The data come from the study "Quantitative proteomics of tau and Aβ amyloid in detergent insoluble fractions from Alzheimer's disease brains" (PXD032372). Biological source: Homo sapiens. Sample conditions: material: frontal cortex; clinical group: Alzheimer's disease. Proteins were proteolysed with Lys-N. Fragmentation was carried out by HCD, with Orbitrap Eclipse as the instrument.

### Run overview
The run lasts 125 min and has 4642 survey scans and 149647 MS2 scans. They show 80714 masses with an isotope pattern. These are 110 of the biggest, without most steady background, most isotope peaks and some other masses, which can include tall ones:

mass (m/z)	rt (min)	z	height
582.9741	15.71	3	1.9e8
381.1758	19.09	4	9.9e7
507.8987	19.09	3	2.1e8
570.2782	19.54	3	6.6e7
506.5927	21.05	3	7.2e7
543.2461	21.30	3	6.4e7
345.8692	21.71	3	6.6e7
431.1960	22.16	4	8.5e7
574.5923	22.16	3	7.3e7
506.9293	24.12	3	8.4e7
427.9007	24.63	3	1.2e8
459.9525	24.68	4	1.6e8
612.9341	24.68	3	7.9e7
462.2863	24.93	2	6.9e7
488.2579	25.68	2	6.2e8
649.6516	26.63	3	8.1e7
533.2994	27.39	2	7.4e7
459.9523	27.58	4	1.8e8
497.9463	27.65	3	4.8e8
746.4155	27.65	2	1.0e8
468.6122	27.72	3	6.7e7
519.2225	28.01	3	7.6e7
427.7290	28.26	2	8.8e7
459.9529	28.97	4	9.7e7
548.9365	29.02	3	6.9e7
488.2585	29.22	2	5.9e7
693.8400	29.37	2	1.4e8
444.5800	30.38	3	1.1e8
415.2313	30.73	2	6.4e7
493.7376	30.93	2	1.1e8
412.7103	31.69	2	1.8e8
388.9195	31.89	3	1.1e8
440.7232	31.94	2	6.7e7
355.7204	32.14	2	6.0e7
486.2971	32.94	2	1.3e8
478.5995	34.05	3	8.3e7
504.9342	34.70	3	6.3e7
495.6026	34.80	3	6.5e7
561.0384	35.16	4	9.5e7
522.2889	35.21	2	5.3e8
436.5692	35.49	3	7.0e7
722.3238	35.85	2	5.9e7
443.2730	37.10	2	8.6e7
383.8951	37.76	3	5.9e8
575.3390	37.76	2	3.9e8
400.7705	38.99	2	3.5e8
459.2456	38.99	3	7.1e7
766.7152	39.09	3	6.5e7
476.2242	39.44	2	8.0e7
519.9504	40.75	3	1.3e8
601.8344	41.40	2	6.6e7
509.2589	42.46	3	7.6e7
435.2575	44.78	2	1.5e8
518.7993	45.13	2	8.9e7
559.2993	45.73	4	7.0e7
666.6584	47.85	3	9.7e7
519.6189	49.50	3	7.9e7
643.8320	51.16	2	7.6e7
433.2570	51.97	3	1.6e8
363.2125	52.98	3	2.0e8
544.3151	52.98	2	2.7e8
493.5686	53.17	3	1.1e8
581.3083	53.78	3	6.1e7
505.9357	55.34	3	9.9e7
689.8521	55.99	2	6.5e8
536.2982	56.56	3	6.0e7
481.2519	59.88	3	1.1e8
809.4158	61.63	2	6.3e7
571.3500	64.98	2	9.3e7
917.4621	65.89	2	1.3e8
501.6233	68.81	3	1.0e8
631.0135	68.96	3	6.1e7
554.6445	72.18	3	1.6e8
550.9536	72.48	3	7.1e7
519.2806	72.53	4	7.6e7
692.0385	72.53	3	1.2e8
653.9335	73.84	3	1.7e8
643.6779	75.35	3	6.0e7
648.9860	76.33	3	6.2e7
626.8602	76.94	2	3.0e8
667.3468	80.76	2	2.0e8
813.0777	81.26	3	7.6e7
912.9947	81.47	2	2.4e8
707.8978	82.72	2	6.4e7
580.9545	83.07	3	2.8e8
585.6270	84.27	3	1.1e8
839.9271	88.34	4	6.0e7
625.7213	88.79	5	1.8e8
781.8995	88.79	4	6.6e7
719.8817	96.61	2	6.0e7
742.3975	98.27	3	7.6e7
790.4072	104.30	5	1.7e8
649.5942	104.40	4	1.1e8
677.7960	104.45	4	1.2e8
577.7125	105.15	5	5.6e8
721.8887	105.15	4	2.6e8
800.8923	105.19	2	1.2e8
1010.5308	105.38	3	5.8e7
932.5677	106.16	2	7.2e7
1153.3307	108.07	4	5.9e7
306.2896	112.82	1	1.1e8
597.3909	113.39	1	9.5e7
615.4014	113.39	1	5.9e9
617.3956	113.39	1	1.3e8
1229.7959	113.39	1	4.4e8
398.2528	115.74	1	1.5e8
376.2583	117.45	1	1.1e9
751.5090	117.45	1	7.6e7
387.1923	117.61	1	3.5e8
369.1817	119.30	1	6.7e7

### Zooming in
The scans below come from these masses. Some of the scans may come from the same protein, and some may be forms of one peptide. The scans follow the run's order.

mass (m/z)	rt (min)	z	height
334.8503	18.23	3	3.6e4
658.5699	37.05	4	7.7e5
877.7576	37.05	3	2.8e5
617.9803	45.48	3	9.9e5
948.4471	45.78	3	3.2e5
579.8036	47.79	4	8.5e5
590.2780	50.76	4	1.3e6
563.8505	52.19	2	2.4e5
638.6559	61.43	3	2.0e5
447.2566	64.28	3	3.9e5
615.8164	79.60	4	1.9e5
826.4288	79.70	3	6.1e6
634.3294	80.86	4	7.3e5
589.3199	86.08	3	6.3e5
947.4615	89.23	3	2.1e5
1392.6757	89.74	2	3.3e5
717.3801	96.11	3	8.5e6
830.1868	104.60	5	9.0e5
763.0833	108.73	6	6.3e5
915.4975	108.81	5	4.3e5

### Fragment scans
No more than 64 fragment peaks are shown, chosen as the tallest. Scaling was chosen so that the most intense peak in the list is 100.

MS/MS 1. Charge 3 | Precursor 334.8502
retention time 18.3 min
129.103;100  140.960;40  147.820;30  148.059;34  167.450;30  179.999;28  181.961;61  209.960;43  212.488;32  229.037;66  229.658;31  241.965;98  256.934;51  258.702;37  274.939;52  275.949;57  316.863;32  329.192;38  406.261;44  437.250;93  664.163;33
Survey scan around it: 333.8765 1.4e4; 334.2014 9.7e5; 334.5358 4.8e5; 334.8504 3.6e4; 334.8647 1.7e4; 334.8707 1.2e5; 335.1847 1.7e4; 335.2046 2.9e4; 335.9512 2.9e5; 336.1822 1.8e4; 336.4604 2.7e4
Best candidate: unidentified

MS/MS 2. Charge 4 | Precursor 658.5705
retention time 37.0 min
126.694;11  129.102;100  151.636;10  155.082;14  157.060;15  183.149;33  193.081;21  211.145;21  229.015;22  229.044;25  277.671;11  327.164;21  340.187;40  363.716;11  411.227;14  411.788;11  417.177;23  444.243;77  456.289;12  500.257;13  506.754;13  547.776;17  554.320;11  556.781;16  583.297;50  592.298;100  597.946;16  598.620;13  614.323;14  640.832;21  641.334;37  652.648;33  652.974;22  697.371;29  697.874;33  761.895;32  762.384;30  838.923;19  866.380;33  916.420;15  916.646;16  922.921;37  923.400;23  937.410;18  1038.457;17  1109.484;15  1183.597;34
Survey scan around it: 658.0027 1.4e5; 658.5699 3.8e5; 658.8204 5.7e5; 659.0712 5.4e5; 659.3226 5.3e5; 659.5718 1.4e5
Best candidate: KKPAEQAEETAPIEATATKEEEGSS
Confidence: 90%
From: Mitochondrial intermembrane space import and assembly protein 40 (CHCHD4, Q8N4Q1)
Annotated peaks:
126.694;11[unknown]  129.102;100[b(2) 2+]  151.636;10[unknown]  155.082;14[unknown]  157.060;15[unknown]  183.149;33[int PI-CO]  193.081;21[y(2)]  211.145;21[int PI]  229.015;22[unknown]  229.044;25[unknown]  277.671;11[b(5) 2+]  327.164;21[unknown]  340.187;40[int PIE]  363.716;11[unknown]  411.227;14[unknown]  411.788;11[unknown]  417.177;23[unknown]  444.243;77[unknown]  456.289;12[unknown]  500.257;13[unknown]  506.754;13[unknown]  547.776;17[b(10)-H2O 2+]  554.320;11[b(5)]  556.781;16[b(10) 2+]  583.297;50[b(11)-H2O 2+]  592.298;100[b(11) 2+]  597.946;16[unknown]  598.620;13[unknown]  614.323;14[unknown]  640.832;21[b(12) 2+]  641.334;37[unknown]  652.648;33[unknown]  652.974;22[unknown]  697.371;29[b(13) 2+]  697.874;33[b(13) 2+ isotope]  761.895;32[b(14) 2+]  762.384;30[unknown]  838.923;19[b(16)-H2O 2+]  866.380;33[y(8)]  916.420;15[unknown]  916.646;16[unknown]  922.921;37[unknown]  923.400;23[unknown]  937.410;18[y(9)]  1038.457;17[y(10)]  1109.484;15[y(11)]  1183.597;34[b(11)]

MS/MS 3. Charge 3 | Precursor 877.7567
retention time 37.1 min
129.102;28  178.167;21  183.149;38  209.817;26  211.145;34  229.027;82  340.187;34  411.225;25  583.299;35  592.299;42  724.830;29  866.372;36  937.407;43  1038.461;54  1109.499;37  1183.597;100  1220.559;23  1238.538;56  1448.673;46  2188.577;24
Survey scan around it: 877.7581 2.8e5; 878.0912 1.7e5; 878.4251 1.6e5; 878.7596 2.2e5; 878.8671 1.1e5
Same neutral mass as scan 2, at another charge and at about the same time. Recurring here: scan 2's b(2) 2+, b(11), b(11) 2+, y(8), y(9), y(10) and y(11).
Best candidate: KKPAEQAEETAPIEATATKEEEGSS
Confidence: 90%
From: Mitochondrial intermembrane space import and assembly protein 40 (CHCHD4, Q8N4Q1)
Annotated peaks:
129.102;28[b(2) 2+]  178.167;21[unknown]  183.149;38[int PI-CO]  209.817;26[unknown]  211.145;34[int PI]  229.027;82[unknown]  340.187;34[int PIE]  411.225;25[int APIE]  583.299;35[b(11)-H2O 2+]  592.299;42[b(11) 2+]  724.830;29[y(14) 2+]  866.372;36[y(8)]  937.407;43[y(9)]  1038.461;54[y(10)]  1109.499;37[y(11)]  1183.597;100[b(11)]  1220.559;23[unknown]  1238.538;56[y(12)]  1448.673;46[y(14)]  2188.577;24[unknown]

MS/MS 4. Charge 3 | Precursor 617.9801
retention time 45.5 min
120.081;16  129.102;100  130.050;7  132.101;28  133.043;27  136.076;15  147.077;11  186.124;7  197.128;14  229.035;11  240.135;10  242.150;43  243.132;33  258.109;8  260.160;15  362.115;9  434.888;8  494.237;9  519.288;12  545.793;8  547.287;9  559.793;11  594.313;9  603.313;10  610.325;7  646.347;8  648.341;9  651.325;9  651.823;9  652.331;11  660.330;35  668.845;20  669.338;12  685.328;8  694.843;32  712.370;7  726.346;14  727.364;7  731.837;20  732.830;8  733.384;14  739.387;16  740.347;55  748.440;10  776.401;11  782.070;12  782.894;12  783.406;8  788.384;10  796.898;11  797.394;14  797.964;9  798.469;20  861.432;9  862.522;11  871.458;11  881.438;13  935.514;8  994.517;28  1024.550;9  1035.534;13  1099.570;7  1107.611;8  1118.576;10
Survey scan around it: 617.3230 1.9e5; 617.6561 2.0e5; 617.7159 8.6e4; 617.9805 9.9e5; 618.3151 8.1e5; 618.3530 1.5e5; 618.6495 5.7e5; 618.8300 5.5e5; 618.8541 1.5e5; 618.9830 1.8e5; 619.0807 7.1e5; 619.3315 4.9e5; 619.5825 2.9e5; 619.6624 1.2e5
Best candidate: KKFDEKENVSNC[Carbamidomethyl]IQL
Confidence: 99%
From: Malignant T-cell-amplified sequence 1 (MCTS1, Q9ULC4)
Annotated peaks:
120.081;16[F immonium]  129.102;100[b(2) 2+]  130.050;7[unknown]  132.101;28[y(1)]  133.043;27[C(cam) immonium]  136.076;15[unknown]  147.077;11[unknown]  186.124;7[unknown]  197.128;14[unknown]  229.035;11[unknown]  240.135;10[unknown]  242.150;43[y(2)-H2O]  243.132;33[y(2)-NH3]  258.109;8[unknown]  260.160;15[y(2)]  362.115;9[int SNC[Carbamidomethyl]]  434.888;8[unknown]  494.237;9[unknown]  519.288;12[b(4)]  545.793;8[unknown]  547.287;9[unknown]  559.793;11[b(9) 2+]  594.313;9[b(10)-H2O 2+]  603.313;10[b(10) 2+]  610.325;7[unknown]  646.347;8[unknown]  648.341;9[b(5)]  651.325;9[b(11)-H2O 2+]  651.823;9[b(11)-NH3 2+]  652.331;11[b(11)-NH3 2+ isotope]  660.330;35[b(11) 2+]  668.845;20[unknown]  669.338;12[unknown]  685.328;8[unknown]  694.843;32[unknown]  712.370;7[unknown]  726.346;14[unknown]  727.364;7[unknown]  731.837;20[b(12)-NH3 2+]  732.830;8[unknown]  733.384;14[unknown]  739.387;16[unknown]  740.347;55[b(12) 2+]  748.440;10[unknown]  776.401;11[unknown]  782.070;12[unknown]  782.894;12[unknown]  783.406;8[unknown]  788.384;10[b(13)-NH3 2+]  796.898;11[b(13) 2+]  797.394;14[b(13) 2+ isotope]  797.964;9[unknown]  798.469;20[unknown]  861.432;9[unknown]  862.522;11[unknown]  871.458;11[unknown]  881.438;13[unknown]  935.514;8[unknown]  994.517;28[unknown]  1024.550;9[unknown]  1035.534;13[unknown]  1099.570;7[unknown]  1107.611;8[unknown]  1118.576;10[b(9)]

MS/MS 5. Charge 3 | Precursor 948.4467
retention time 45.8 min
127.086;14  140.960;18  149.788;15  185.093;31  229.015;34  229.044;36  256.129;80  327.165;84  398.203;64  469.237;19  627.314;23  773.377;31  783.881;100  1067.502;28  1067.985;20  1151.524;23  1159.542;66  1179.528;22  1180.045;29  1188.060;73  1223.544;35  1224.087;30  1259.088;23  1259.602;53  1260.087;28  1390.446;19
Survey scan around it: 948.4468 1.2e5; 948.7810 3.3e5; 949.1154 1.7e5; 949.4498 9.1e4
Best candidate: [Acetyl]-AAAAAAGPSPGSGPGDSPEGPEGEAPERRR
Confidence: 90%
From: Vacuolar protein sorting-associated protein 51 homolog (VPS51, Q9UID3)
Annotated peaks:
127.086;14[unknown]  140.960;18[unknown]  149.788;15[unknown]  185.093;31[b(2)]  229.015;34[unknown]  229.044;36[unknown]  256.129;80[b(3)]  327.165;84[b(4)]  398.203;64[b(5)]  469.237;19[b(6)]  627.314;23[y(11) 2+]  773.377;31[unknown]  783.881;100[y(14) 2+]  1067.502;28[y(21) 2+]  1067.985;20[unknown]  1151.524;23[unknown]  1159.542;66[y(23) 2+]  1179.528;22[y(24)-NH3 2+]  1180.045;29[unknown]  1188.060;73[y(24) 2+]  1223.544;35[unknown]  1224.087;30[unknown]  1259.088;23[y(26) 2+]  1259.602;53[unknown]  1260.087;28[unknown]  1390.446;19[unknown]

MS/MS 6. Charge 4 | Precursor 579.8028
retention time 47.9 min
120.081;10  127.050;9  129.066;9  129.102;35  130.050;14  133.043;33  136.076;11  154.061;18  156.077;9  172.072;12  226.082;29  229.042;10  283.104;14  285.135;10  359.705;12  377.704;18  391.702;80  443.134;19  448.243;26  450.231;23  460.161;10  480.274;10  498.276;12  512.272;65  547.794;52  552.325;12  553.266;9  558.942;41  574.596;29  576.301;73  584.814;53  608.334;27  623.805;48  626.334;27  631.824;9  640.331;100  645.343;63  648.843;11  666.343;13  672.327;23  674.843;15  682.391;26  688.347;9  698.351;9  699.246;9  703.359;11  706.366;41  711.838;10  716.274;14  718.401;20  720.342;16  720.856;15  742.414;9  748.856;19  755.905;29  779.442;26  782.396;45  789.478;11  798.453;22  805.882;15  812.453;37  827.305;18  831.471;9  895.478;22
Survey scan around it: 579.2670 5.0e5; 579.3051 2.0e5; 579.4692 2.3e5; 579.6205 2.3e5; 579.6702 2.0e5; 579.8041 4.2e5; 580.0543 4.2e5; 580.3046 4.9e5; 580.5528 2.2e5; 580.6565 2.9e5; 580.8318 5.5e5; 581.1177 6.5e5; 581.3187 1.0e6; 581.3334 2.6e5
Best candidate: KYSTLHTQSAEPPPPPEPARI
Confidence: 90%
From: CD99 antigen-like protein 2 (CD99L2, Q8TCZ2)
Annotated peaks:
120.081;10[unknown]  127.050;9[unknown]  129.066;9[unknown]  129.102;35[unknown]  130.050;14[unknown]  133.043;33[unknown]  136.076;11[Y immonium]  154.061;18[unknown]  156.077;9[unknown]  172.072;12[unknown]  226.082;29[unknown]  229.042;10[unknown]  283.104;14[unknown]  285.135;10[unknown]  359.705;12[unknown]  377.704;18[unknown]  391.702;80[unknown]  443.134;19[unknown]  448.243;26[unknown]  450.231;23[unknown]  460.161;10[unknown]  480.274;10[unknown]  498.276;12[unknown]  512.272;65[unknown]  547.794;52[unknown]  552.325;12[unknown]  553.266;9[unknown]  558.942;41[unknown]  574.596;29[unknown]  576.301;73[b(5)-NH3]  584.814;53[unknown]  608.334;27[unknown]  623.805;48[b(11) 2+]  626.334;27[unknown]  631.824;9[unknown]  640.331;100[unknown]  645.343;63[unknown]  648.843;11[unknown]  666.343;13[unknown]  672.327;23[b(12) 2+]  674.843;15[unknown]  682.391;26[y(6)]  688.347;9[unknown]  698.351;9[unknown]  699.246;9[unknown]  703.359;11[unknown]  706.366;41[unknown]  711.838;10[unknown]  716.274;14[unknown]  718.401;20[unknown]  720.342;16[unknown]  720.856;15[b(13) 2+]  742.414;9[unknown]  748.856;19[unknown]  755.905;29[unknown]  779.442;26[y(7)]  782.396;45[unknown]  789.478;11[unknown]  798.453;22[unknown]  805.882;15[unknown]  812.453;37[unknown]  827.305;18[unknown]  831.471;9[unknown]  895.478;22[unknown]

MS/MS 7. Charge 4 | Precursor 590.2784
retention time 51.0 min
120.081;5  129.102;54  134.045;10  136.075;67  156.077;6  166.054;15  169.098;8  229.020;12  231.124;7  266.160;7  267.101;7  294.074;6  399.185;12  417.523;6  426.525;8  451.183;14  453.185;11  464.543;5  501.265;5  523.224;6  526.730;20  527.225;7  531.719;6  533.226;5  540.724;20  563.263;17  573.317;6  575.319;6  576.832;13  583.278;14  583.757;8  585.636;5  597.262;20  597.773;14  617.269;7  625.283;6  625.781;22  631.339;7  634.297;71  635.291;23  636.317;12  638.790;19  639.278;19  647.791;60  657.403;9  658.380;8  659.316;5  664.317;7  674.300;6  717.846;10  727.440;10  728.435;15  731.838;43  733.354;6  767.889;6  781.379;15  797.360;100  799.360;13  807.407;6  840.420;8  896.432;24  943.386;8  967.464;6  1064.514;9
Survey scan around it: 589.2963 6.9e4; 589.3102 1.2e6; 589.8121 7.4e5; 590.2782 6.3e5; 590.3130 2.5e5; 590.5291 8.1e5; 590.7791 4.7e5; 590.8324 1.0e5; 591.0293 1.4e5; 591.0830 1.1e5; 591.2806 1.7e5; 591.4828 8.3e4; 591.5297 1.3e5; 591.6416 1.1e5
Best candidate: KHNNC[Carbamidomethyl]MASHLTPAVYARLC[Carbamidomethyl]D
Confidence: 99%
From: Creatine kinase U-type, mitochondrial (CKMT1A, P12532)
Annotated peaks:
120.081;5[unknown]  129.102;54[unknown]  134.045;10[y(1)]  136.075;67[Y immonium]  156.077;6[unknown]  166.054;15[unknown]  169.098;8[int PA]  229.020;12[unknown]  231.124;7[unknown]  266.160;7[b(2)]  267.101;7[unknown]  294.074;6[y(2)]  399.185;12[y(6) 2+]  417.523;6[unknown]  426.525;8[unknown]  451.183;14[unknown]  453.185;11[unknown]  464.543;5[b(12) 3+]  501.265;5[unknown]  523.224;6[unknown]  526.730;20[unknown]  527.225;7[unknown]  531.719;6[b(9)-H2O 2+]  533.226;5[unknown]  540.724;20[b(9) 2+]  563.263;17[y(4)]  573.317;6[unknown]  575.319;6[unknown]  576.832;13[unknown]  583.278;14[y(10) 2+]  583.757;8[unknown]  585.636;5[unknown]  597.262;20[b(10) 2+]  597.773;14[unknown]  617.269;7[y(5)-NH3]  625.283;6[unknown]  625.781;22[unknown]  631.339;7[unknown]  634.297;71[y(5)]  635.291;23[unknown]  636.317;12[unknown]  638.790;19[b(11)-H2O 2+]  639.278;19[b(11)-NH3 2+]  647.791;60[b(11) 2+]  657.403;9[unknown]  658.380;8[unknown]  659.316;5[unknown]  664.317;7[unknown]  674.300;6[unknown]  717.846;10[unknown]  727.440;10[unknown]  728.435;15[unknown]  731.838;43[b(13) 2+]  733.354;6[unknown]  767.889;6[unknown]  781.379;15[b(14) 2+]  797.360;100[y(6)]  799.360;13[unknown]  807.407;6[unknown]  840.420;8[unknown]  896.432;24[y(7)]  943.386;8[b(8)]  967.464;6[y(8)]  1064.514;9[y(9)]

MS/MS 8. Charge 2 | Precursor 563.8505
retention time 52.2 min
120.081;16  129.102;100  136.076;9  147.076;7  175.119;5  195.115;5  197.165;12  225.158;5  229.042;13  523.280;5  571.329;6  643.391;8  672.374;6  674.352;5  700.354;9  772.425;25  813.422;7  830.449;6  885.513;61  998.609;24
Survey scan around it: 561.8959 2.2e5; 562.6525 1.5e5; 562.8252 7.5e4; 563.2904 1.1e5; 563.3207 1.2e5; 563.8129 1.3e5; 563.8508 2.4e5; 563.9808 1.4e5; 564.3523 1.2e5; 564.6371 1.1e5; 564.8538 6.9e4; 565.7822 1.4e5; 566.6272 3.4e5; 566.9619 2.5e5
Best candidate: KILENLRLQ
Confidence: 99%
From: Creatine kinase U-type, mitochondrial (CKMT1A, P12532) (or a close relative)
Annotated peaks:
120.081;16[unknown]  129.102;100[unknown]  136.076;9[unknown]  147.076;7[y(1)]  175.119;5[unknown]  195.115;5[unknown]  197.165;12[unknown]  225.158;5[b(2)-NH3]  229.042;13[unknown]  523.280;5[unknown]  571.329;6[unknown]  643.391;8[y(5)]  672.374;6[unknown]  674.352;5[unknown]  700.354;9[unknown]  772.425;25[y(6)]  813.422;7[unknown]  830.449;6[unknown]  885.513;61[y(7)]  998.609;24[y(8)]

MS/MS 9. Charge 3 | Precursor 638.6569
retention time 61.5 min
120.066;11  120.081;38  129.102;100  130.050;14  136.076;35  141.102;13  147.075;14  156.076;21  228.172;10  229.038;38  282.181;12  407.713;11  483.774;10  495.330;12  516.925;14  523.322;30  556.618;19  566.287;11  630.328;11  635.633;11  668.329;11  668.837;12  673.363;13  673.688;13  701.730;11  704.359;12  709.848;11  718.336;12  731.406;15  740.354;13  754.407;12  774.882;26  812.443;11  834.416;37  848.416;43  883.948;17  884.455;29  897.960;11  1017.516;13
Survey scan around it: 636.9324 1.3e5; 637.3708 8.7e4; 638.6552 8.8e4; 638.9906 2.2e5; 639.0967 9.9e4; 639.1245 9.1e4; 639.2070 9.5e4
Best candidate: [Acetyl]-SYC[Carbamidomethyl]RQEGKDRIIFVT
Confidence: 85%
From: Mitochondrial intermembrane space import and assembly protein 40 (CHCHD4, Q8N4Q1)
Annotated peaks:
120.066;11[y(1)]  120.081;38[F immonium]  129.102;100[unknown]  130.050;14[b(1)]  136.076;35[Y immonium]  141.102;13[unknown]  147.075;14[unknown]  156.076;21[unknown]  228.172;10[unknown]  229.038;38[unknown]  282.181;12[unknown]  407.713;11[unknown]  483.774;10[unknown]  495.330;12[unknown]  516.925;14[unknown]  523.322;30[unknown]  556.618;19[unknown]  566.287;11[unknown]  630.328;11[unknown]  635.633;11[unknown]  668.329;11[unknown]  668.837;12[unknown]  673.363;13[unknown]  673.688;13[unknown]  701.730;11[unknown]  704.359;12[unknown]  709.848;11[unknown]  718.336;12[b(11) 2+]  731.406;15[y(12) 2+]  740.354;13[unknown]  754.407;12[unknown]  774.882;26[b(12) 2+]  812.443;11[unknown]  834.416;37[unknown]  848.416;43[b(13) 2+]  883.948;17[y(14)-H2O 2+]  884.455;29[y(14)-NH3 2+]  897.960;11[b(14) 2+]  1017.516;13[unknown]

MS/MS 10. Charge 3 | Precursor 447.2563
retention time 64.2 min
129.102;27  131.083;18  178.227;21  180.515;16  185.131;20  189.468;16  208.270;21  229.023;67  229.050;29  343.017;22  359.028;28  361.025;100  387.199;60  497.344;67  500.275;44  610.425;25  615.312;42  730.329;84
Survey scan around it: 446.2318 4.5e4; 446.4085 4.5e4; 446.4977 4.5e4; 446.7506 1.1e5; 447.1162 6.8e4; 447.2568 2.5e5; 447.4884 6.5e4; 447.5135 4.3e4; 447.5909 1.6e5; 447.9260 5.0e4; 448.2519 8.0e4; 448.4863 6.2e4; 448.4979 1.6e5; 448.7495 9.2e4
Best candidate: KLLAAIDDIDRP
Confidence: 90%
From: Syndetin (VPS50, Q96JG6)
Annotated peaks:
129.102;27[unknown]  131.083;18[unknown]  178.227;21[unknown]  180.515;16[unknown]  185.131;20[unknown]  189.468;16[unknown]  208.270;21[unknown]  229.023;67[unknown]  229.050;29[unknown]  343.017;22[unknown]  359.028;28[unknown]  361.025;100[unknown]  387.199;60[y(3)]  497.344;67[b(5)]  500.275;44[y(4)]  610.425;25[b(6)]  615.312;42[y(5)]  730.329;84[y(6)]

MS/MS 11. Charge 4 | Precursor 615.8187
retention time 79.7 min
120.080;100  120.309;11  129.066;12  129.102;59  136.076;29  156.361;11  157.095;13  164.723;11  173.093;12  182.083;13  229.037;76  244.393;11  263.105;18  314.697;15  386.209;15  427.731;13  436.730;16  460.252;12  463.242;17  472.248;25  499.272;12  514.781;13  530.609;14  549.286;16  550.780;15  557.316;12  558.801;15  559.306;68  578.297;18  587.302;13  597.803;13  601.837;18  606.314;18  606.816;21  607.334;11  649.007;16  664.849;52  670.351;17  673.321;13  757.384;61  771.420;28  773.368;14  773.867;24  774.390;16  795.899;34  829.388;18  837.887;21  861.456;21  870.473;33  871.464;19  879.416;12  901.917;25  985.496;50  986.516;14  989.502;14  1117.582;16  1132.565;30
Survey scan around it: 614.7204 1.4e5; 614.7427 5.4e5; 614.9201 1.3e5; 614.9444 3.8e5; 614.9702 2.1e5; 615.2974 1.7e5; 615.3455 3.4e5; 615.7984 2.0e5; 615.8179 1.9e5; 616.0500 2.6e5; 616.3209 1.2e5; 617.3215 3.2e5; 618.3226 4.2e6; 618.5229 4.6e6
Best candidate: KRGTGGVDTAATGGVFDISN[Ammonia-loss]LDRLG
Confidence: 40%
From: Creatine kinase U-type, mitochondrial (CKMT1A, P12532), if the peptide is right
Annotated peaks:
120.080;100[F immonium]  120.309;11[unknown]  129.066;12[unknown]  129.102;59[unknown]  136.076;29[unknown]  156.361;11[unknown]  157.095;13[unknown]  164.723;11[unknown]  173.093;12[int TA]  182.083;13[unknown]  229.037;76[unknown]  244.393;11[unknown]  263.105;18[int FD]  314.697;15[unknown]  386.209;15[b(8) 2+]  427.731;13[b(9)-H2O 2+]  436.730;16[b(9) 2+]  460.252;12[y(4)]  463.242;17[b(10)-H2O 2+]  472.248;25[b(10) 2+]  499.272;12[unknown]  514.781;13[unknown]  530.609;14[unknown]  549.286;16[b(12)-H2O 2+]  550.780;15[unknown]  557.316;12[b(6)]  558.801;15[unknown]  559.306;68[unknown]  578.297;18[b(13)-NH3 2+]  587.302;13[unknown]  597.803;13[unknown]  601.837;18[unknown]  606.314;18[b(14)-H2O 2+]  606.816;21[b(14)-H2O 2+ isotope]  607.334;11[unknown]  649.007;16[unknown]  664.849;52[b(15) 2+]  670.351;17[y(6)]  673.321;13[unknown]  757.384;61[y(7)]  771.420;28[unknown]  773.368;14[unknown]  773.867;24[unknown]  774.390;16[unknown]  795.899;34[b(17) 2+]  829.388;18[unknown]  837.887;21[unknown]  861.456;21[unknown]  870.473;33[y(8)]  871.464;19[unknown]  879.416;12[unknown]  901.917;25[unknown]  985.496;50[y(9)]  986.516;14[unknown]  989.502;14[unknown]  1117.582;16[unknown]  1132.565;30[y(10)]

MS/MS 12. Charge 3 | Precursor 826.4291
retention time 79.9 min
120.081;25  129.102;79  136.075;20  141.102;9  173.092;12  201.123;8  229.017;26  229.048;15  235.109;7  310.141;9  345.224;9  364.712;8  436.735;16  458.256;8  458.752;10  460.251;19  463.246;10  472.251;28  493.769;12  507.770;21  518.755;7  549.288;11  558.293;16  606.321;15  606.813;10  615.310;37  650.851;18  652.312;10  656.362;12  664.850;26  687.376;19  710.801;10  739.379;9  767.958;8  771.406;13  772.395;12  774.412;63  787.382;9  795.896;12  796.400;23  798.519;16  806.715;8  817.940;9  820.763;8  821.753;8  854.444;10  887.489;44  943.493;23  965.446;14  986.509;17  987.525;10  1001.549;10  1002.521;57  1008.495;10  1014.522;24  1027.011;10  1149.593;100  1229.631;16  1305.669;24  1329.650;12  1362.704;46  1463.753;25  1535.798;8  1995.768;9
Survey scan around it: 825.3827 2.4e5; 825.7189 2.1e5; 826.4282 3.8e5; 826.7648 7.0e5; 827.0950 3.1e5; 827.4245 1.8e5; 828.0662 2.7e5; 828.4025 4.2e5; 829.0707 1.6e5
Best candidate: KRGTGGVDTAATGGVFDISNLDRLG
Confidence: 99%
From: Creatine kinase U-type, mitochondrial (CKMT1A, P12532)
Annotated peaks:
120.081;25[F immonium]  129.102;79[unknown]  136.075;20[unknown]  141.102;9[unknown]  173.092;12[int TA]  201.123;8[int IS]  229.017;26[unknown]  229.048;15[unknown]  235.109;7[unknown]  310.141;9[unknown]  345.224;9[y(3)]  364.712;8[unknown]  436.735;16[b(9) 2+]  458.256;8[unknown]  458.752;10[unknown]  460.251;19[y(4)]  463.246;10[b(10)-H2O 2+]  472.251;28[b(10) 2+]  493.769;12[unknown]  507.770;21[b(11) 2+]  518.755;7[unknown]  549.288;11[b(12)-H2O 2+]  558.293;16[b(12) 2+]  606.321;15[b(14)-H2O 2+]  606.813;10[b(14)-NH3 2+]  615.310;37[b(14) 2+]  650.851;18[unknown]  652.312;10[unknown]  656.362;12[unknown]  664.850;26[b(15) 2+]  687.376;19[y(6)]  710.801;10[unknown]  739.379;9[unknown]  767.958;8[unknown]  771.406;13[b(8)]  772.395;12[unknown]  774.412;63[y(7)]  787.382;9[b(17)-NH3 2+]  795.896;12[b(17) 2+]  796.400;23[b(17) 2+ isotope]  798.519;16[unknown]  806.715;8[unknown]  817.940;9[unknown]  820.763;8[precursor-NH3 3+]  821.753;8[unknown]  854.444;10[b(9)-H2O]  887.489;44[y(8)]  943.493;23[b(10)]  965.446;14[unknown]  986.509;17[unknown]  987.525;10[unknown]  1001.549;10[unknown]  1002.521;57[y(9)]  1008.495;10[unknown]  1014.522;24[b(11)]  1027.011;10[unknown]  1149.593;100[y(10)]  1229.631;16[b(14)]  1305.669;24[y(12)]  1329.650;12[unknown]  1362.704;46[y(13)]  1463.753;25[y(14)]  1535.798;8[unknown]  1995.768;9[unknown]

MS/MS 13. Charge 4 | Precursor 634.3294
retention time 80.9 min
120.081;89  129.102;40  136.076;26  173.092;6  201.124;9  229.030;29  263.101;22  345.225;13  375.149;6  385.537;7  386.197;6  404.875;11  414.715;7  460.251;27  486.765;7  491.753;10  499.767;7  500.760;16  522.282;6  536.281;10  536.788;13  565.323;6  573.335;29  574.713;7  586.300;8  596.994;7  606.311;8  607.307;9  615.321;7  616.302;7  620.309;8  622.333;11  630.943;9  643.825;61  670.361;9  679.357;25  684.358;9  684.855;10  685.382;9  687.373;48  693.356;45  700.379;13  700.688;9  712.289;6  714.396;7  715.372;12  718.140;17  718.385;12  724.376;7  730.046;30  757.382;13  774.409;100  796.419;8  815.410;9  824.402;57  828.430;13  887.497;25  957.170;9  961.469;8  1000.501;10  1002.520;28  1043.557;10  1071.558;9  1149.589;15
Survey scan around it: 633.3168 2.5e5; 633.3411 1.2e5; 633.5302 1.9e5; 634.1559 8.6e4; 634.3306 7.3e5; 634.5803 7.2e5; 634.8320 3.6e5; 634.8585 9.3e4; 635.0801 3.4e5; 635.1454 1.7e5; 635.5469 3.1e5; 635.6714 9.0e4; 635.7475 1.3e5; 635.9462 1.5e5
Compared with scan 12, this peptide measures about 57.02 Da heavier. The peaks in common include scan 12's y(3), y(4), y(6), y(7), y(8), y(9) and y(10). Shifted by that mass, divided by the ion's charge: that scan's b(8) to 828.430, b(10) to 1000.501, b(10) 2+ to 500.760, b(11) to 1071.558, b(11) 2+ to 536.281.
Best candidate: KRGTGGVD[Carbamidomethyl]TAATGGVFDISNLDRLG
Confidence: 55%
Alternatives: K[Carbamidomethyl]RGTGGVDTAATGGVFDISNLDRLG (confidence 5%); [Carbamidomethyl]-KRGTGGVDTAATGGVFDISNLDRLG (confidence 5%)
Positional isomers that this scan does not fully resolve.
From: Creatine kinase U-type, mitochondrial (CKMT1A, P12532), if the peptide is right
Annotated peaks for the leading candidate:
120.081;89[F immonium]  129.102;40[unknown]  136.076;26[unknown]  173.092;6[int TA]  201.124;9[int IS]  229.030;29[unknown]  263.101;22[int FD]  345.225;13[y(3)]  375.149;6[unknown]  385.537;7[unknown]  386.197;6[unknown]  404.875;11[unknown]  414.715;7[b(8) 2+]  460.251;27[y(4)]  486.765;7[unknown]  491.753;10[b(10)-H2O 2+]  499.767;7[unknown]  500.760;16[b(10) 2+]  522.282;6[unknown]  536.281;10[b(11) 2+]  536.788;13[b(11) 2+ isotope]  565.323;6[unknown]  573.335;29[y(5)]  574.713;7[unknown]  586.300;8[unknown]  596.994;7[unknown]  606.311;8[b(13)-H2O 2+]  607.307;9[unknown]  615.321;7[b(13) 2+]  616.302;7[unknown]  620.309;8[unknown]  622.333;11[unknown]  630.943;9[unknown]  643.825;61[b(14) 2+]  670.361;9[y(6)-NH3]  679.357;25[unknown]  684.358;9[b(15)-H2O 2+]  684.855;10[b(15)-NH3 2+]  685.382;9[unknown]  687.373;48[y(6)]  693.356;45[b(15) 2+]  700.379;13[unknown]  700.688;9[unknown]  712.289;6[unknown]  714.396;7[unknown]  715.372;12[unknown]  718.140;17[unknown]  718.385;12[unknown]  724.376;7[unknown]  730.046;30[unknown]  757.382;13[y(7)-NH3]  774.409;100[y(7)]  796.419;8[unknown]  815.410;9[b(17)-H2O 2+]  824.402;57[b(17) 2+]  828.430;13[b(8)]  887.497;25[y(8)]  957.170;9[unknown]  961.469;8[unknown]  1000.501;10[b(10)]  1002.520;28[y(9)]  1043.557;10[a(11)]  1071.558;9[b(11)]  1149.589;15[y(10)]

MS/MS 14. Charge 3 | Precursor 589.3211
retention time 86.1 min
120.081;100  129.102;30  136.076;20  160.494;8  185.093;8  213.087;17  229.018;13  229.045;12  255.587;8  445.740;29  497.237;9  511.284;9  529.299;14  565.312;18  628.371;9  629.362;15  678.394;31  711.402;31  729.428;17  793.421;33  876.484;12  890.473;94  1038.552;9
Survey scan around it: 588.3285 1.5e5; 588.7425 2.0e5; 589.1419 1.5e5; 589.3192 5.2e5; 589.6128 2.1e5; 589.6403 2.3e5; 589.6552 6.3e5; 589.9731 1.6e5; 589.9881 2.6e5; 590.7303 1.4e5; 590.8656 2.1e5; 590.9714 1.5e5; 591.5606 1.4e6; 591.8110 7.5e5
Best candidate: KELSAVTFPDIIRNY
Confidence: 99%
From: Signal transducer and activator of transcription 1-alpha/beta (STAT1, P42224)
Annotated peaks:
120.081;100[F immonium]  129.102;30[unknown]  136.076;20[Y immonium]  160.494;8[unknown]  185.093;8[int PD-CO]  213.087;17[int PD]  229.018;13[unknown]  229.045;12[unknown]  255.587;8[unknown]  445.740;29[y(7) 2+]  497.237;9[unknown]  511.284;9[b(5)-H2O]  529.299;14[b(5)]  565.312;18[y(4)]  628.371;9[b(6)]  629.362;15[unknown]  678.394;31[y(5)]  711.402;31[b(7)-H2O]  729.428;17[unknown]  793.421;33[y(6)]  876.484;12[b(8)]  890.473;94[y(7)]  1038.552;9[unknown]

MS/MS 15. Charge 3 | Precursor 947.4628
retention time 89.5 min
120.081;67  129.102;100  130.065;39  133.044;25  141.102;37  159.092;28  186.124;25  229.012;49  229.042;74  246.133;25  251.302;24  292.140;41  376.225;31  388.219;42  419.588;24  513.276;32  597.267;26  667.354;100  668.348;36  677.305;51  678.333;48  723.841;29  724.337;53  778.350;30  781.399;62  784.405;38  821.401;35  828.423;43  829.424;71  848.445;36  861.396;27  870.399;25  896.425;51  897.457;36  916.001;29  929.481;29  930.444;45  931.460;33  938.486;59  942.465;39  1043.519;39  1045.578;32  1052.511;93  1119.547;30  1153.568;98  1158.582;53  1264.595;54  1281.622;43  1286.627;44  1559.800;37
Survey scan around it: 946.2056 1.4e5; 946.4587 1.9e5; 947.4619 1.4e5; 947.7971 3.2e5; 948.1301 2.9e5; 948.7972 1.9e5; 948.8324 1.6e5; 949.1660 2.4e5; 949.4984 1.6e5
Best candidate: [Carbamidomethyl]-KTTPTGWTLDQC[Carbamidomethyl]IQTGVDNPGHPFI
Confidence: 55%
Alternatives: K[Carbamidomethyl]TTPTGWTLDQC[Carbamidomethyl]IQTGVDNPGHPFI (confidence 30%)
Positional isomers that this scan does not fully resolve.
From: Creatine kinase U-type, mitochondrial (CKMT1A, P12532), if the peptide is right
Annotated peaks for the leading candidate:
120.081;67[F immonium]  129.102;100[unknown]  130.065;39[unknown]  133.044;25[C(cam) immonium]  141.102;37[unknown]  159.092;28[W immonium]  186.124;25[b(1)]  229.012;49[unknown]  229.042;74[unknown]  246.133;25[unknown]  251.302;24[unknown]  292.140;41[int PGH]  376.225;31[y(3)]  388.219;42[b(3)]  419.588;24[unknown]  513.276;32[y(4)]  597.267;26[unknown]  667.354;100[y(6)]  668.348;36[unknown]  677.305;51[unknown]  678.333;48[unknown]  723.841;29[b(12) 2+]  724.337;53[unknown]  778.350;30[unknown]  781.399;62[y(7)]  784.405;38[unknown]  821.401;35[unknown]  828.423;43[unknown]  829.424;71[b(7)]  848.445;36[unknown]  861.396;27[unknown]  870.399;25[unknown]  896.425;51[y(8)]  897.457;36[unknown]  916.001;29[unknown]  929.481;29[unknown]  930.444;45[unknown]  931.460;33[unknown]  938.486;59[unknown]  942.465;39[unknown]  1043.519;39[unknown]  1045.578;32[unknown]  1052.511;93[y(10)]  1119.547;30[unknown]  1153.568;98[y(11)]  1158.582;53[b(10)]  1264.595;54[y(12)-NH3]  1281.622;43[y(12)]  1286.627;44[b(11)]  1559.800;37[unknown]

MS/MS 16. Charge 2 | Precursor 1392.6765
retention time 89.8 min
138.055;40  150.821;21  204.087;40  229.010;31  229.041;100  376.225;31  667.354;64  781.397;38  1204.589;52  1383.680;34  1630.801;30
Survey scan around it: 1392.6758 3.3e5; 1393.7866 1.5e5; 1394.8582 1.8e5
Best candidate: KTTPTGWTLDQC[Carbamidomethyl]IQTGVDNPGHPFI selected as M+1
Confidence: 60%
From: Creatine kinase U-type, mitochondrial (CKMT1A, P12532), if the peptide is right
Annotated peaks:
138.055;40[unknown]  150.821;21[unknown]  204.087;40[unknown]  229.010;31[unknown]  229.041;100[unknown]  376.225;31[y(3)]  667.354;64[y(6)]  781.397;38[y(7)]  1204.589;52[b(22) 2+]  1383.680;34[precursor-NH3 2+]  1630.801;30[b(14)]

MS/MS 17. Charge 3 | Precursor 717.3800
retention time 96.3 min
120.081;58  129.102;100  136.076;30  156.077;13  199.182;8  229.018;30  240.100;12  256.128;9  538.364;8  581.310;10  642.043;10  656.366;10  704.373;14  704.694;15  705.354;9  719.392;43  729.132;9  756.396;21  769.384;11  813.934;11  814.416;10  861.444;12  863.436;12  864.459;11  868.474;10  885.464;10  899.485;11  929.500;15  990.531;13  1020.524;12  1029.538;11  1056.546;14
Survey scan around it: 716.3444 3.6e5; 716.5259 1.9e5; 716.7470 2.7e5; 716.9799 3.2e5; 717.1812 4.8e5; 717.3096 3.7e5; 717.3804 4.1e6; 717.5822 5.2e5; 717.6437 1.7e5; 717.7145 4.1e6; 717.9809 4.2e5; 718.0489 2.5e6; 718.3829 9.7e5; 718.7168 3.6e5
Best candidate: unknown

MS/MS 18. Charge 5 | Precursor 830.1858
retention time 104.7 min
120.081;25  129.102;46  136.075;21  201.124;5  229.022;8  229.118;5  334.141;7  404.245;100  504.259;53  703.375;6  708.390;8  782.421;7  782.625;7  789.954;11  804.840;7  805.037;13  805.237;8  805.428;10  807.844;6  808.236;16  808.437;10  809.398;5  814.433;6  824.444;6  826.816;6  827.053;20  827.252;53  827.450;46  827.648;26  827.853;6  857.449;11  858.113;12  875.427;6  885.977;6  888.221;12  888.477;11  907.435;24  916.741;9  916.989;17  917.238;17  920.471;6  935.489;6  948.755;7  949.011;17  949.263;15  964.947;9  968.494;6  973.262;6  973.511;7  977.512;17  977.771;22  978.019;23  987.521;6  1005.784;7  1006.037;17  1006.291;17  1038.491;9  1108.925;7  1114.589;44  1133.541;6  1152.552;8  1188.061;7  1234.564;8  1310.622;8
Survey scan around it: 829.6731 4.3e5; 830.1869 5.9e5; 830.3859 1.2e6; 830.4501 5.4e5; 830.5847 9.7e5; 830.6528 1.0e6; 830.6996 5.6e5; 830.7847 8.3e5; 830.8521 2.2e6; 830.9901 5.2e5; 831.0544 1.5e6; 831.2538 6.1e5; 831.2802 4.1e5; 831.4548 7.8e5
Best candidate: KTVGM[Oxidation]VAGDEETYEVFADLFDPVIQERHN[Deamidated]GYDPRTM
Confidence: 80%
Alternatives: KTVGM[Oxidation]VAGDEETYEVFADLFDPVIQ[Deamidated]ERHNGYDPRTM (confidence 5%)
Positional isomers that this scan does not fully resolve.
From: Creatine kinase U-type, mitochondrial (CKMT1A, P12532)
Annotated peaks for the leading candidate:
120.081;25[F immonium]  129.102;46[unknown]  136.075;21[Y immonium]  201.124;5[unknown]  229.022;8[unknown]  229.118;5[unknown]  334.141;7[unknown]  404.245;100[unknown]  504.259;53[y(4)]  703.375;6[b(7)]  708.390;8[unknown]  782.421;7[unknown]  782.625;7[unknown]  789.954;11[unknown]  804.840;7[unknown]  805.037;13[unknown]  805.237;8[unknown]  805.428;10[unknown]  807.844;6[unknown]  808.236;16[unknown]  808.437;10[unknown]  809.398;5[unknown]  814.433;6[unknown]  824.444;6[unknown]  826.816;6[unknown]  827.053;20[unknown]  827.252;53[unknown]  827.450;46[unknown]  827.648;26[unknown]  827.853;6[unknown]  857.449;11[unknown]  858.113;12[unknown]  875.427;6[b(9)]  885.977;6[unknown]  888.221;12[unknown]  888.477;11[unknown]  907.435;24[y(15) 2+]  916.741;9[unknown]  916.989;17[unknown]  917.238;17[unknown]  920.471;6[unknown]  935.489;6[unknown]  948.755;7[unknown]  949.011;17[unknown]  949.263;15[unknown]  964.947;9[y(16) 2+]  968.494;6[unknown]  973.262;6[unknown]  973.511;7[unknown]  977.512;17[unknown]  977.771;22[unknown]  978.019;23[unknown]  987.521;6[unknown]  1005.784;7[unknown]  1006.037;17[unknown]  1006.291;17[unknown]  1038.491;9[y(17) 2+]  1108.925;7[unknown]  1114.589;44[unknown]  1133.541;6[unknown]  1152.552;8[y(19) 2+]  1188.061;7[y(20) 2+]  1234.564;8[b(12)]  1310.622;8[unknown]

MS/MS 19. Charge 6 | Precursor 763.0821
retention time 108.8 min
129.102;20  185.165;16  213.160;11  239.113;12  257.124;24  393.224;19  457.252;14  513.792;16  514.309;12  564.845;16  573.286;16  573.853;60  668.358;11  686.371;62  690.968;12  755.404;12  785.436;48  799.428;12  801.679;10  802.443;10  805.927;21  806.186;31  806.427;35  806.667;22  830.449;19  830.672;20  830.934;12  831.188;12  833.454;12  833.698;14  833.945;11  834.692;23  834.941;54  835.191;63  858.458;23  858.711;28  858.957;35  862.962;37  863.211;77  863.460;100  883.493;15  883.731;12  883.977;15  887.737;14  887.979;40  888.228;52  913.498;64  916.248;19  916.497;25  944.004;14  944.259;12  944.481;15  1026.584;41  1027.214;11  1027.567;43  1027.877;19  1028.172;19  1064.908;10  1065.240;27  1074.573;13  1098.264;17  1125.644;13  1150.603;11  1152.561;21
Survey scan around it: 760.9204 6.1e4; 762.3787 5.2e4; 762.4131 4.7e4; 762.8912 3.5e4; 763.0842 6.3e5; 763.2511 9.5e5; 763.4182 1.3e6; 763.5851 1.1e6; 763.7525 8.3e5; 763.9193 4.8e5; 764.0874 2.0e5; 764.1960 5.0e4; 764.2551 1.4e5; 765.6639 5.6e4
Best candidate: KSEVELVQLVIDGVNYLIDC[Carbamidomethyl]ERRLERGQDIRIPTPVIHT
Confidence: 60%
From: Creatine kinase U-type, mitochondrial (CKMT1A, P12532), if the peptide is right
Annotated peaks:
129.102;20[unknown]  185.165;16[unknown]  213.160;11[unknown]  239.113;12[y(2)-H2O]  257.124;24[y(2)]  393.224;19[b(7) 2+]  457.252;14[b(8) 2+]  513.792;16[b(9) 2+]  514.309;12[unknown]  564.845;16[y(10)-H2O 2+]  573.286;16[b(5)]  573.853;60[y(10) 2+]  668.358;11[b(6)-H2O]  686.371;62[b(6)]  690.968;12[unknown]  755.404;12[unknown]  785.436;48[b(7)]  799.428;12[unknown]  801.679;10[unknown]  802.443;10[unknown]  805.927;21[unknown]  806.186;31[unknown]  806.427;35[unknown]  806.667;22[unknown]  830.449;19[unknown]  830.672;20[unknown]  830.934;12[unknown]  831.188;12[unknown]  833.454;12[unknown]  833.698;14[unknown]  833.945;11[unknown]  834.692;23[unknown]  834.941;54[unknown]  835.191;63[unknown]  858.458;23[unknown]  858.711;28[unknown]  858.957;35[unknown]  862.962;37[unknown]  863.211;77[unknown]  863.460;100[unknown]  883.493;15[unknown]  883.731;12[unknown]  883.977;15[unknown]  887.737;14[unknown]  887.979;40[unknown]  888.228;52[unknown]  913.498;64[b(8)]  916.248;19[unknown]  916.497;25[unknown]  944.004;14[unknown]  944.259;12[unknown]  944.481;15[unknown]  1026.584;41[b(9)]  1027.214;11[unknown]  1027.567;43[unknown]  1027.877;19[unknown]  1028.172;19[unknown]  1064.908;10[unknown]  1065.240;27[unknown]  1074.573;13[unknown]  1098.264;17[unknown]  1125.644;13[b(10)]  1150.603;11[unknown]  1152.561;21[unknown]

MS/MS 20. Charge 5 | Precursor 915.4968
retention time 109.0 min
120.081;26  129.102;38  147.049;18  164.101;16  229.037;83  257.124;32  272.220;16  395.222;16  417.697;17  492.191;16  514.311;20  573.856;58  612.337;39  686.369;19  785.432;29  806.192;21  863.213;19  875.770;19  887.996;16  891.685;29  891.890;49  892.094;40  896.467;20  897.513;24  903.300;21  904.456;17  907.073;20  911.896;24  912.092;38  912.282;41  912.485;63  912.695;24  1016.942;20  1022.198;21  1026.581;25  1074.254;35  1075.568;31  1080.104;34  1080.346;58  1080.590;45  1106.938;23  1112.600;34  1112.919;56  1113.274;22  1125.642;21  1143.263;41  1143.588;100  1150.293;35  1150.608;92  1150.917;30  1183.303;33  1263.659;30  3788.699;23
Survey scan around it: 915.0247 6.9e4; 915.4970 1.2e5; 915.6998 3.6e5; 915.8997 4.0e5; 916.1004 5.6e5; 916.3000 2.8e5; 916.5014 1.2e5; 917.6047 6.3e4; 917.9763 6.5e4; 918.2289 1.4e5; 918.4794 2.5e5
Best candidate: KSEVELVQLVIDGVNYLIDC[Carbamidomethyl]ERRLERGQDIRIPTPVIHT
Confidence: 60%
From: Creatine kinase U-type, mitochondrial (CKMT1A, P12532), if the peptide is right
Annotated peaks:
120.081;26[unknown]  129.102;38[unknown]  147.049;18[unknown]  164.101;16[unknown]  229.037;83[unknown]  257.124;32[y(2)]  272.220;16[unknown]  395.222;16[unknown]  417.697;17[unknown]  492.191;16[unknown]  514.311;20[unknown]  573.856;58[y(10) 2+]  612.337;39[unknown]  686.369;19[b(6)]  785.432;29[b(7)]  806.192;21[unknown]  863.213;19[unknown]  875.770;19[unknown]  887.996;16[unknown]  891.685;29[unknown]  891.890;49[unknown]  892.094;40[unknown]  896.467;20[b(8)-NH3]  897.513;24[unknown]  903.300;21[unknown]  904.456;17[unknown]  907.073;20[unknown]  911.896;24[precursor-H2O 5+]  912.092;38[precursor-NH3 5+]  912.282;41[unknown]  912.485;63[unknown]  912.695;24[unknown]  1016.942;20[unknown]  1022.198;21[y(25) 3+]  1026.581;25[b(9)]  1074.254;35[y(27) 3+]  1075.568;31[unknown]  1080.104;34[unknown]  1080.346;58[unknown]  1080.590;45[unknown]  1106.938;23[unknown]  1112.600;34[y(28) 3+]  1112.919;56[unknown]  1113.274;22[unknown]  1125.642;21[b(10)]  1143.263;41[b(29) 3+]  1143.588;100[b(29) 3+ isotope]  1150.293;35[y(29) 3+]  1150.608;92[unknown]  1150.917;30[unknown]  1183.303;33[y(30) 3+]  1263.659;30[y(32) 3+]  3788.699;23[unknown]

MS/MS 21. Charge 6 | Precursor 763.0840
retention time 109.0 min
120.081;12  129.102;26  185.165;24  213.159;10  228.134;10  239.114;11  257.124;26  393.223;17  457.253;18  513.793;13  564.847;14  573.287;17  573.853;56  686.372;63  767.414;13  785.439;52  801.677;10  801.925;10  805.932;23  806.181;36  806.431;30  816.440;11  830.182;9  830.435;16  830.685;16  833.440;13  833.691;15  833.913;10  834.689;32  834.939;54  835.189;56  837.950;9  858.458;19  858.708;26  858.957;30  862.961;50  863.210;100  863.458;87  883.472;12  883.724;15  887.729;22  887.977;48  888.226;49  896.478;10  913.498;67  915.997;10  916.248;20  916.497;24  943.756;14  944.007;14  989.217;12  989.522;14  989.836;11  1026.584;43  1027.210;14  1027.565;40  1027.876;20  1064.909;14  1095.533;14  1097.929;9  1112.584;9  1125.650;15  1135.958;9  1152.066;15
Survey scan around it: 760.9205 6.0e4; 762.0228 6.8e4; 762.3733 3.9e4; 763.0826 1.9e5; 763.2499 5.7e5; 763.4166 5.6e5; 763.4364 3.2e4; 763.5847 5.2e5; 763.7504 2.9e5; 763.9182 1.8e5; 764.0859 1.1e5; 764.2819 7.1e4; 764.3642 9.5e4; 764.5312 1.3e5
Best candidate: KSEVELVQLVIDGVNYLIDC[Carbamidomethyl]ERRLERGQDIRIPTPVIHT
Confidence: 90%
From: Creatine kinase U-type, mitochondrial (CKMT1A, P12532)
Annotated peaks:
120.081;12[unknown]  129.102;26[unknown]  185.165;24[unknown]  213.159;10[unknown]  228.134;10[unknown]  239.114;11[y(2)-H2O]  257.124;26[y(2)]  393.223;17[b(7) 2+]  457.253;18[b(8) 2+]  513.793;13[b(9) 2+]  564.847;14[y(10)-H2O 2+]  573.287;17[b(5)]  573.853;56[y(10) 2+]  686.372;63[b(6)]  767.414;13[unknown]  785.439;52[b(7)]  801.677;10[unknown]  801.925;10[unknown]  805.932;23[unknown]  806.181;36[unknown]  806.431;30[unknown]  816.440;11[unknown]  830.182;9[unknown]  830.435;16[unknown]  830.685;16[unknown]  833.440;13[unknown]  833.691;15[unknown]  833.913;10[unknown]  834.689;32[unknown]  834.939;54[unknown]  835.189;56[unknown]  837.950;9[unknown]  858.458;19[unknown]  858.708;26[unknown]  858.957;30[unknown]  862.961;50[unknown]  863.210;100[unknown]  863.458;87[unknown]  883.472;12[unknown]  883.724;15[unknown]  887.729;22[unknown]  887.977;48[unknown]  888.226;49[unknown]  896.478;10[b(8)-NH3]  913.498;67[b(8)]  915.997;10[unknown]  916.248;20[unknown]  916.497;24[unknown]  943.756;14[unknown]  944.007;14[unknown]  989.217;12[unknown]  989.522;14[unknown]  989.836;11[unknown]  1026.584;43[b(9)]  1027.210;14[unknown]  1027.565;40[unknown]  1027.876;20[unknown]  1064.909;14[unknown]  1095.533;14[unknown]  1097.929;9[unknown]  1112.584;9[y(28) 3+]  1125.650;15[b(10)]  1135.958;9[unknown]  1152.066;15[unknown]

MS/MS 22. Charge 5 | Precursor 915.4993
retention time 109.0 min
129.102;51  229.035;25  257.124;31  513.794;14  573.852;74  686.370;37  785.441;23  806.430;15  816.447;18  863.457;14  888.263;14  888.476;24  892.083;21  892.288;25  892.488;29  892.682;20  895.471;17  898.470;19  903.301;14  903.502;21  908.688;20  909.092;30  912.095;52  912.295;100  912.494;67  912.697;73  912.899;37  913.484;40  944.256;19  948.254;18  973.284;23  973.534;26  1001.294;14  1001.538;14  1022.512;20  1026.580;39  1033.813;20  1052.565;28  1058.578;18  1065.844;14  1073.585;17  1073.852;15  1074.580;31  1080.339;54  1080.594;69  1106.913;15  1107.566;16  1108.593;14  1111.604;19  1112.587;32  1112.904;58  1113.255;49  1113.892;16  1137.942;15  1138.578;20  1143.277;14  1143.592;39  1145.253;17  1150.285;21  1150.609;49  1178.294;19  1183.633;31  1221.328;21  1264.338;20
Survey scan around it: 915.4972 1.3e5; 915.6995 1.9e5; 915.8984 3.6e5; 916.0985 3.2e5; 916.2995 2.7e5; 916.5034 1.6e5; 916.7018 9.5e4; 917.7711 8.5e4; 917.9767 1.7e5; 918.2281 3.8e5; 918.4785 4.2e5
Same neutral mass as scan 21, in a different charge state and at about the same time. Recurring here: that scan's b(6), b(7), b(9), b(9) 2+, y(2), y(10) 2+ and y(28) 3+.
Best candidate: KSEVELVQLVIDGVNYLIDC[Carbamidomethyl]ERRLERGQDIRIPTPVIHT
Confidence: 60%
From: Creatine kinase U-type, mitochondrial (CKMT1A, P12532), if the peptide is right
Annotated peaks:
129.102;51[unknown]  229.035;25[unknown]  257.124;31[y(2)]  513.794;14[b(9) 2+]  573.852;74[y(10) 2+]  686.370;37[b(6)]  785.441;23[b(7)]  806.430;15[unknown]  816.447;18[unknown]  863.457;14[unknown]  888.263;14[unknown]  888.476;24[unknown]  892.083;21[unknown]  892.288;25[unknown]  892.488;29[unknown]  892.682;20[unknown]  895.471;17[unknown]  898.470;19[unknown]  903.301;14[unknown]  903.502;21[unknown]  908.688;20[unknown]  909.092;30[unknown]  912.095;52[precursor-NH3 5+]  912.295;100[precursor-NH3 5+ isotope]  912.494;67[precursor-NH3 5+ 2nd isotope]  912.697;73[precursor-NH3 5+ 3rd isotope]  912.899;37[unknown]  913.484;40[unknown]  944.256;19[unknown]  948.254;18[unknown]  973.284;23[unknown]  973.534;26[unknown]  1001.294;14[unknown]  1001.538;14[unknown]  1022.512;20[unknown]  1026.580;39[b(9)]  1033.813;20[unknown]  1052.565;28[unknown]  1058.578;18[unknown]  1065.844;14[unknown]  1073.585;17[unknown]  1073.852;15[unknown]  1074.580;31[unknown]  1080.339;54[unknown]  1080.594;69[unknown]  1106.913;15[unknown]  1107.566;16[unknown]  1108.593;14[unknown]  1111.604;19[unknown]  1112.587;32[y(28) 3+]  1112.904;58[unknown]  1113.255;49[unknown]  1113.892;16[unknown]  1137.942;15[unknown]  1138.578;20[unknown]  1143.277;14[unknown]  1143.592;39[unknown]  1145.253;17[unknown]  1150.285;21[y(29) 3+]  1150.609;49[unknown]  1178.294;19[unknown]  1183.633;31[unknown]  1221.328;21[unknown]  1264.338;20[unknown]

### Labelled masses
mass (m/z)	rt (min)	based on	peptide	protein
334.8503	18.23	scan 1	unlabelled	-
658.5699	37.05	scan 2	KKPAEQAEETAPIEATATKEEEGSS	CHCHD4
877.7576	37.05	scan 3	KKPAEQAEETAPIEATATKEEEGSS	CHCHD4
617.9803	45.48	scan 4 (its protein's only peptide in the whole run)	KKFDEKENVSNC[Carbamidomethyl]IQL	MCTS1 (rests on one peptide)
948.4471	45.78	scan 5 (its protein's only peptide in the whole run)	[Acetyl]-AAAAAAGPSPGSGPGDSPEGPEGEAPERRR	VPS51 (rests on one peptide)
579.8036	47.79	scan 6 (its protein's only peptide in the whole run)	KYSTLHTQSAEPPPPPEPARI	CD99L2 (rests on one peptide)
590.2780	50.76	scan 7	KHNNC[Carbamidomethyl]MASHLTPAVYARLC[Carbamidomethyl]D	CKMT1A
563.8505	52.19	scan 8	KILENLRLQ	CKMT1A (or a close relative)
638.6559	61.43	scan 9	[Acetyl]-SYC[Carbamidomethyl]RQEGKDRIIFVT	CHCHD4
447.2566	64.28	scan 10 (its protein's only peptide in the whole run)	KLLAAIDDIDRP	VPS50 (rests on one peptide)
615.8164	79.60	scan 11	KRGTGGVDTAATGGVFDISN[Ammonia-loss]LDRLG (only a guess)	CKMT1A, if the peptide is right
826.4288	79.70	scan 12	KRGTGGVDTAATGGVFDISNLDRLG	CKMT1A
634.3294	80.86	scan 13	KRGTGGVD[Carbamidomethyl]TAATGGVFDISNLDRLG (uncertain)	CKMT1A, if the peptide is right
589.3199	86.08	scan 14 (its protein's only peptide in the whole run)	KELSAVTFPDIIRNY	STAT1 (rests on one peptide)
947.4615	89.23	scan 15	[Carbamidomethyl]-KTTPTGWTLDQC[Carbamidomethyl]IQTGVDNPGHPFI (uncertain)	CKMT1A, if the peptide is right
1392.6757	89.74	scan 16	KTTPTGWTLDQC[Carbamidomethyl]IQTGVDNPGHPFI selected as M+1 (uncertain)	CKMT1A, if the peptide is right
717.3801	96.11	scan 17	unlabelled	-
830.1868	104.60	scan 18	KTVGM[Oxidation]VAGDEETYEVFADLFDPVIQERHN[Deamidated]GYDPRTM (site uncertain)	CKMT1A
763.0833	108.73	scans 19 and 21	KSEVELVQLVIDGVNYLIDC[Carbamidomethyl]ERRLERGQDIRIPTPVIHT	CKMT1A
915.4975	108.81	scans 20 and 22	KSEVELVQLVIDGVNYLIDC[Carbamidomethyl]ERRLERGQDIRIPTPVIHT (uncertain)	CKMT1A, if the peptide is right

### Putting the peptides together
- Scans 2, 3 and 9: 2 peptides of Mitochondrial intermembrane space import and assembly protein 40 (CHCHD4, Q8N4Q1). These scans cover residues 2-16 and 118-142 of its 142 residues.
- Scans 7, 8, 12, 18 and 21: 5 peptides of Creatine kinase U-type, mitochondrial (CKMT1A, P12532). These scans cover residues 58-77, 103-138 and 343-415 of its 417 residues. 1 of the peptides could also come from a close relative. Scans 11, 13, 15, 16, 19, 20 and 22 may belong here too.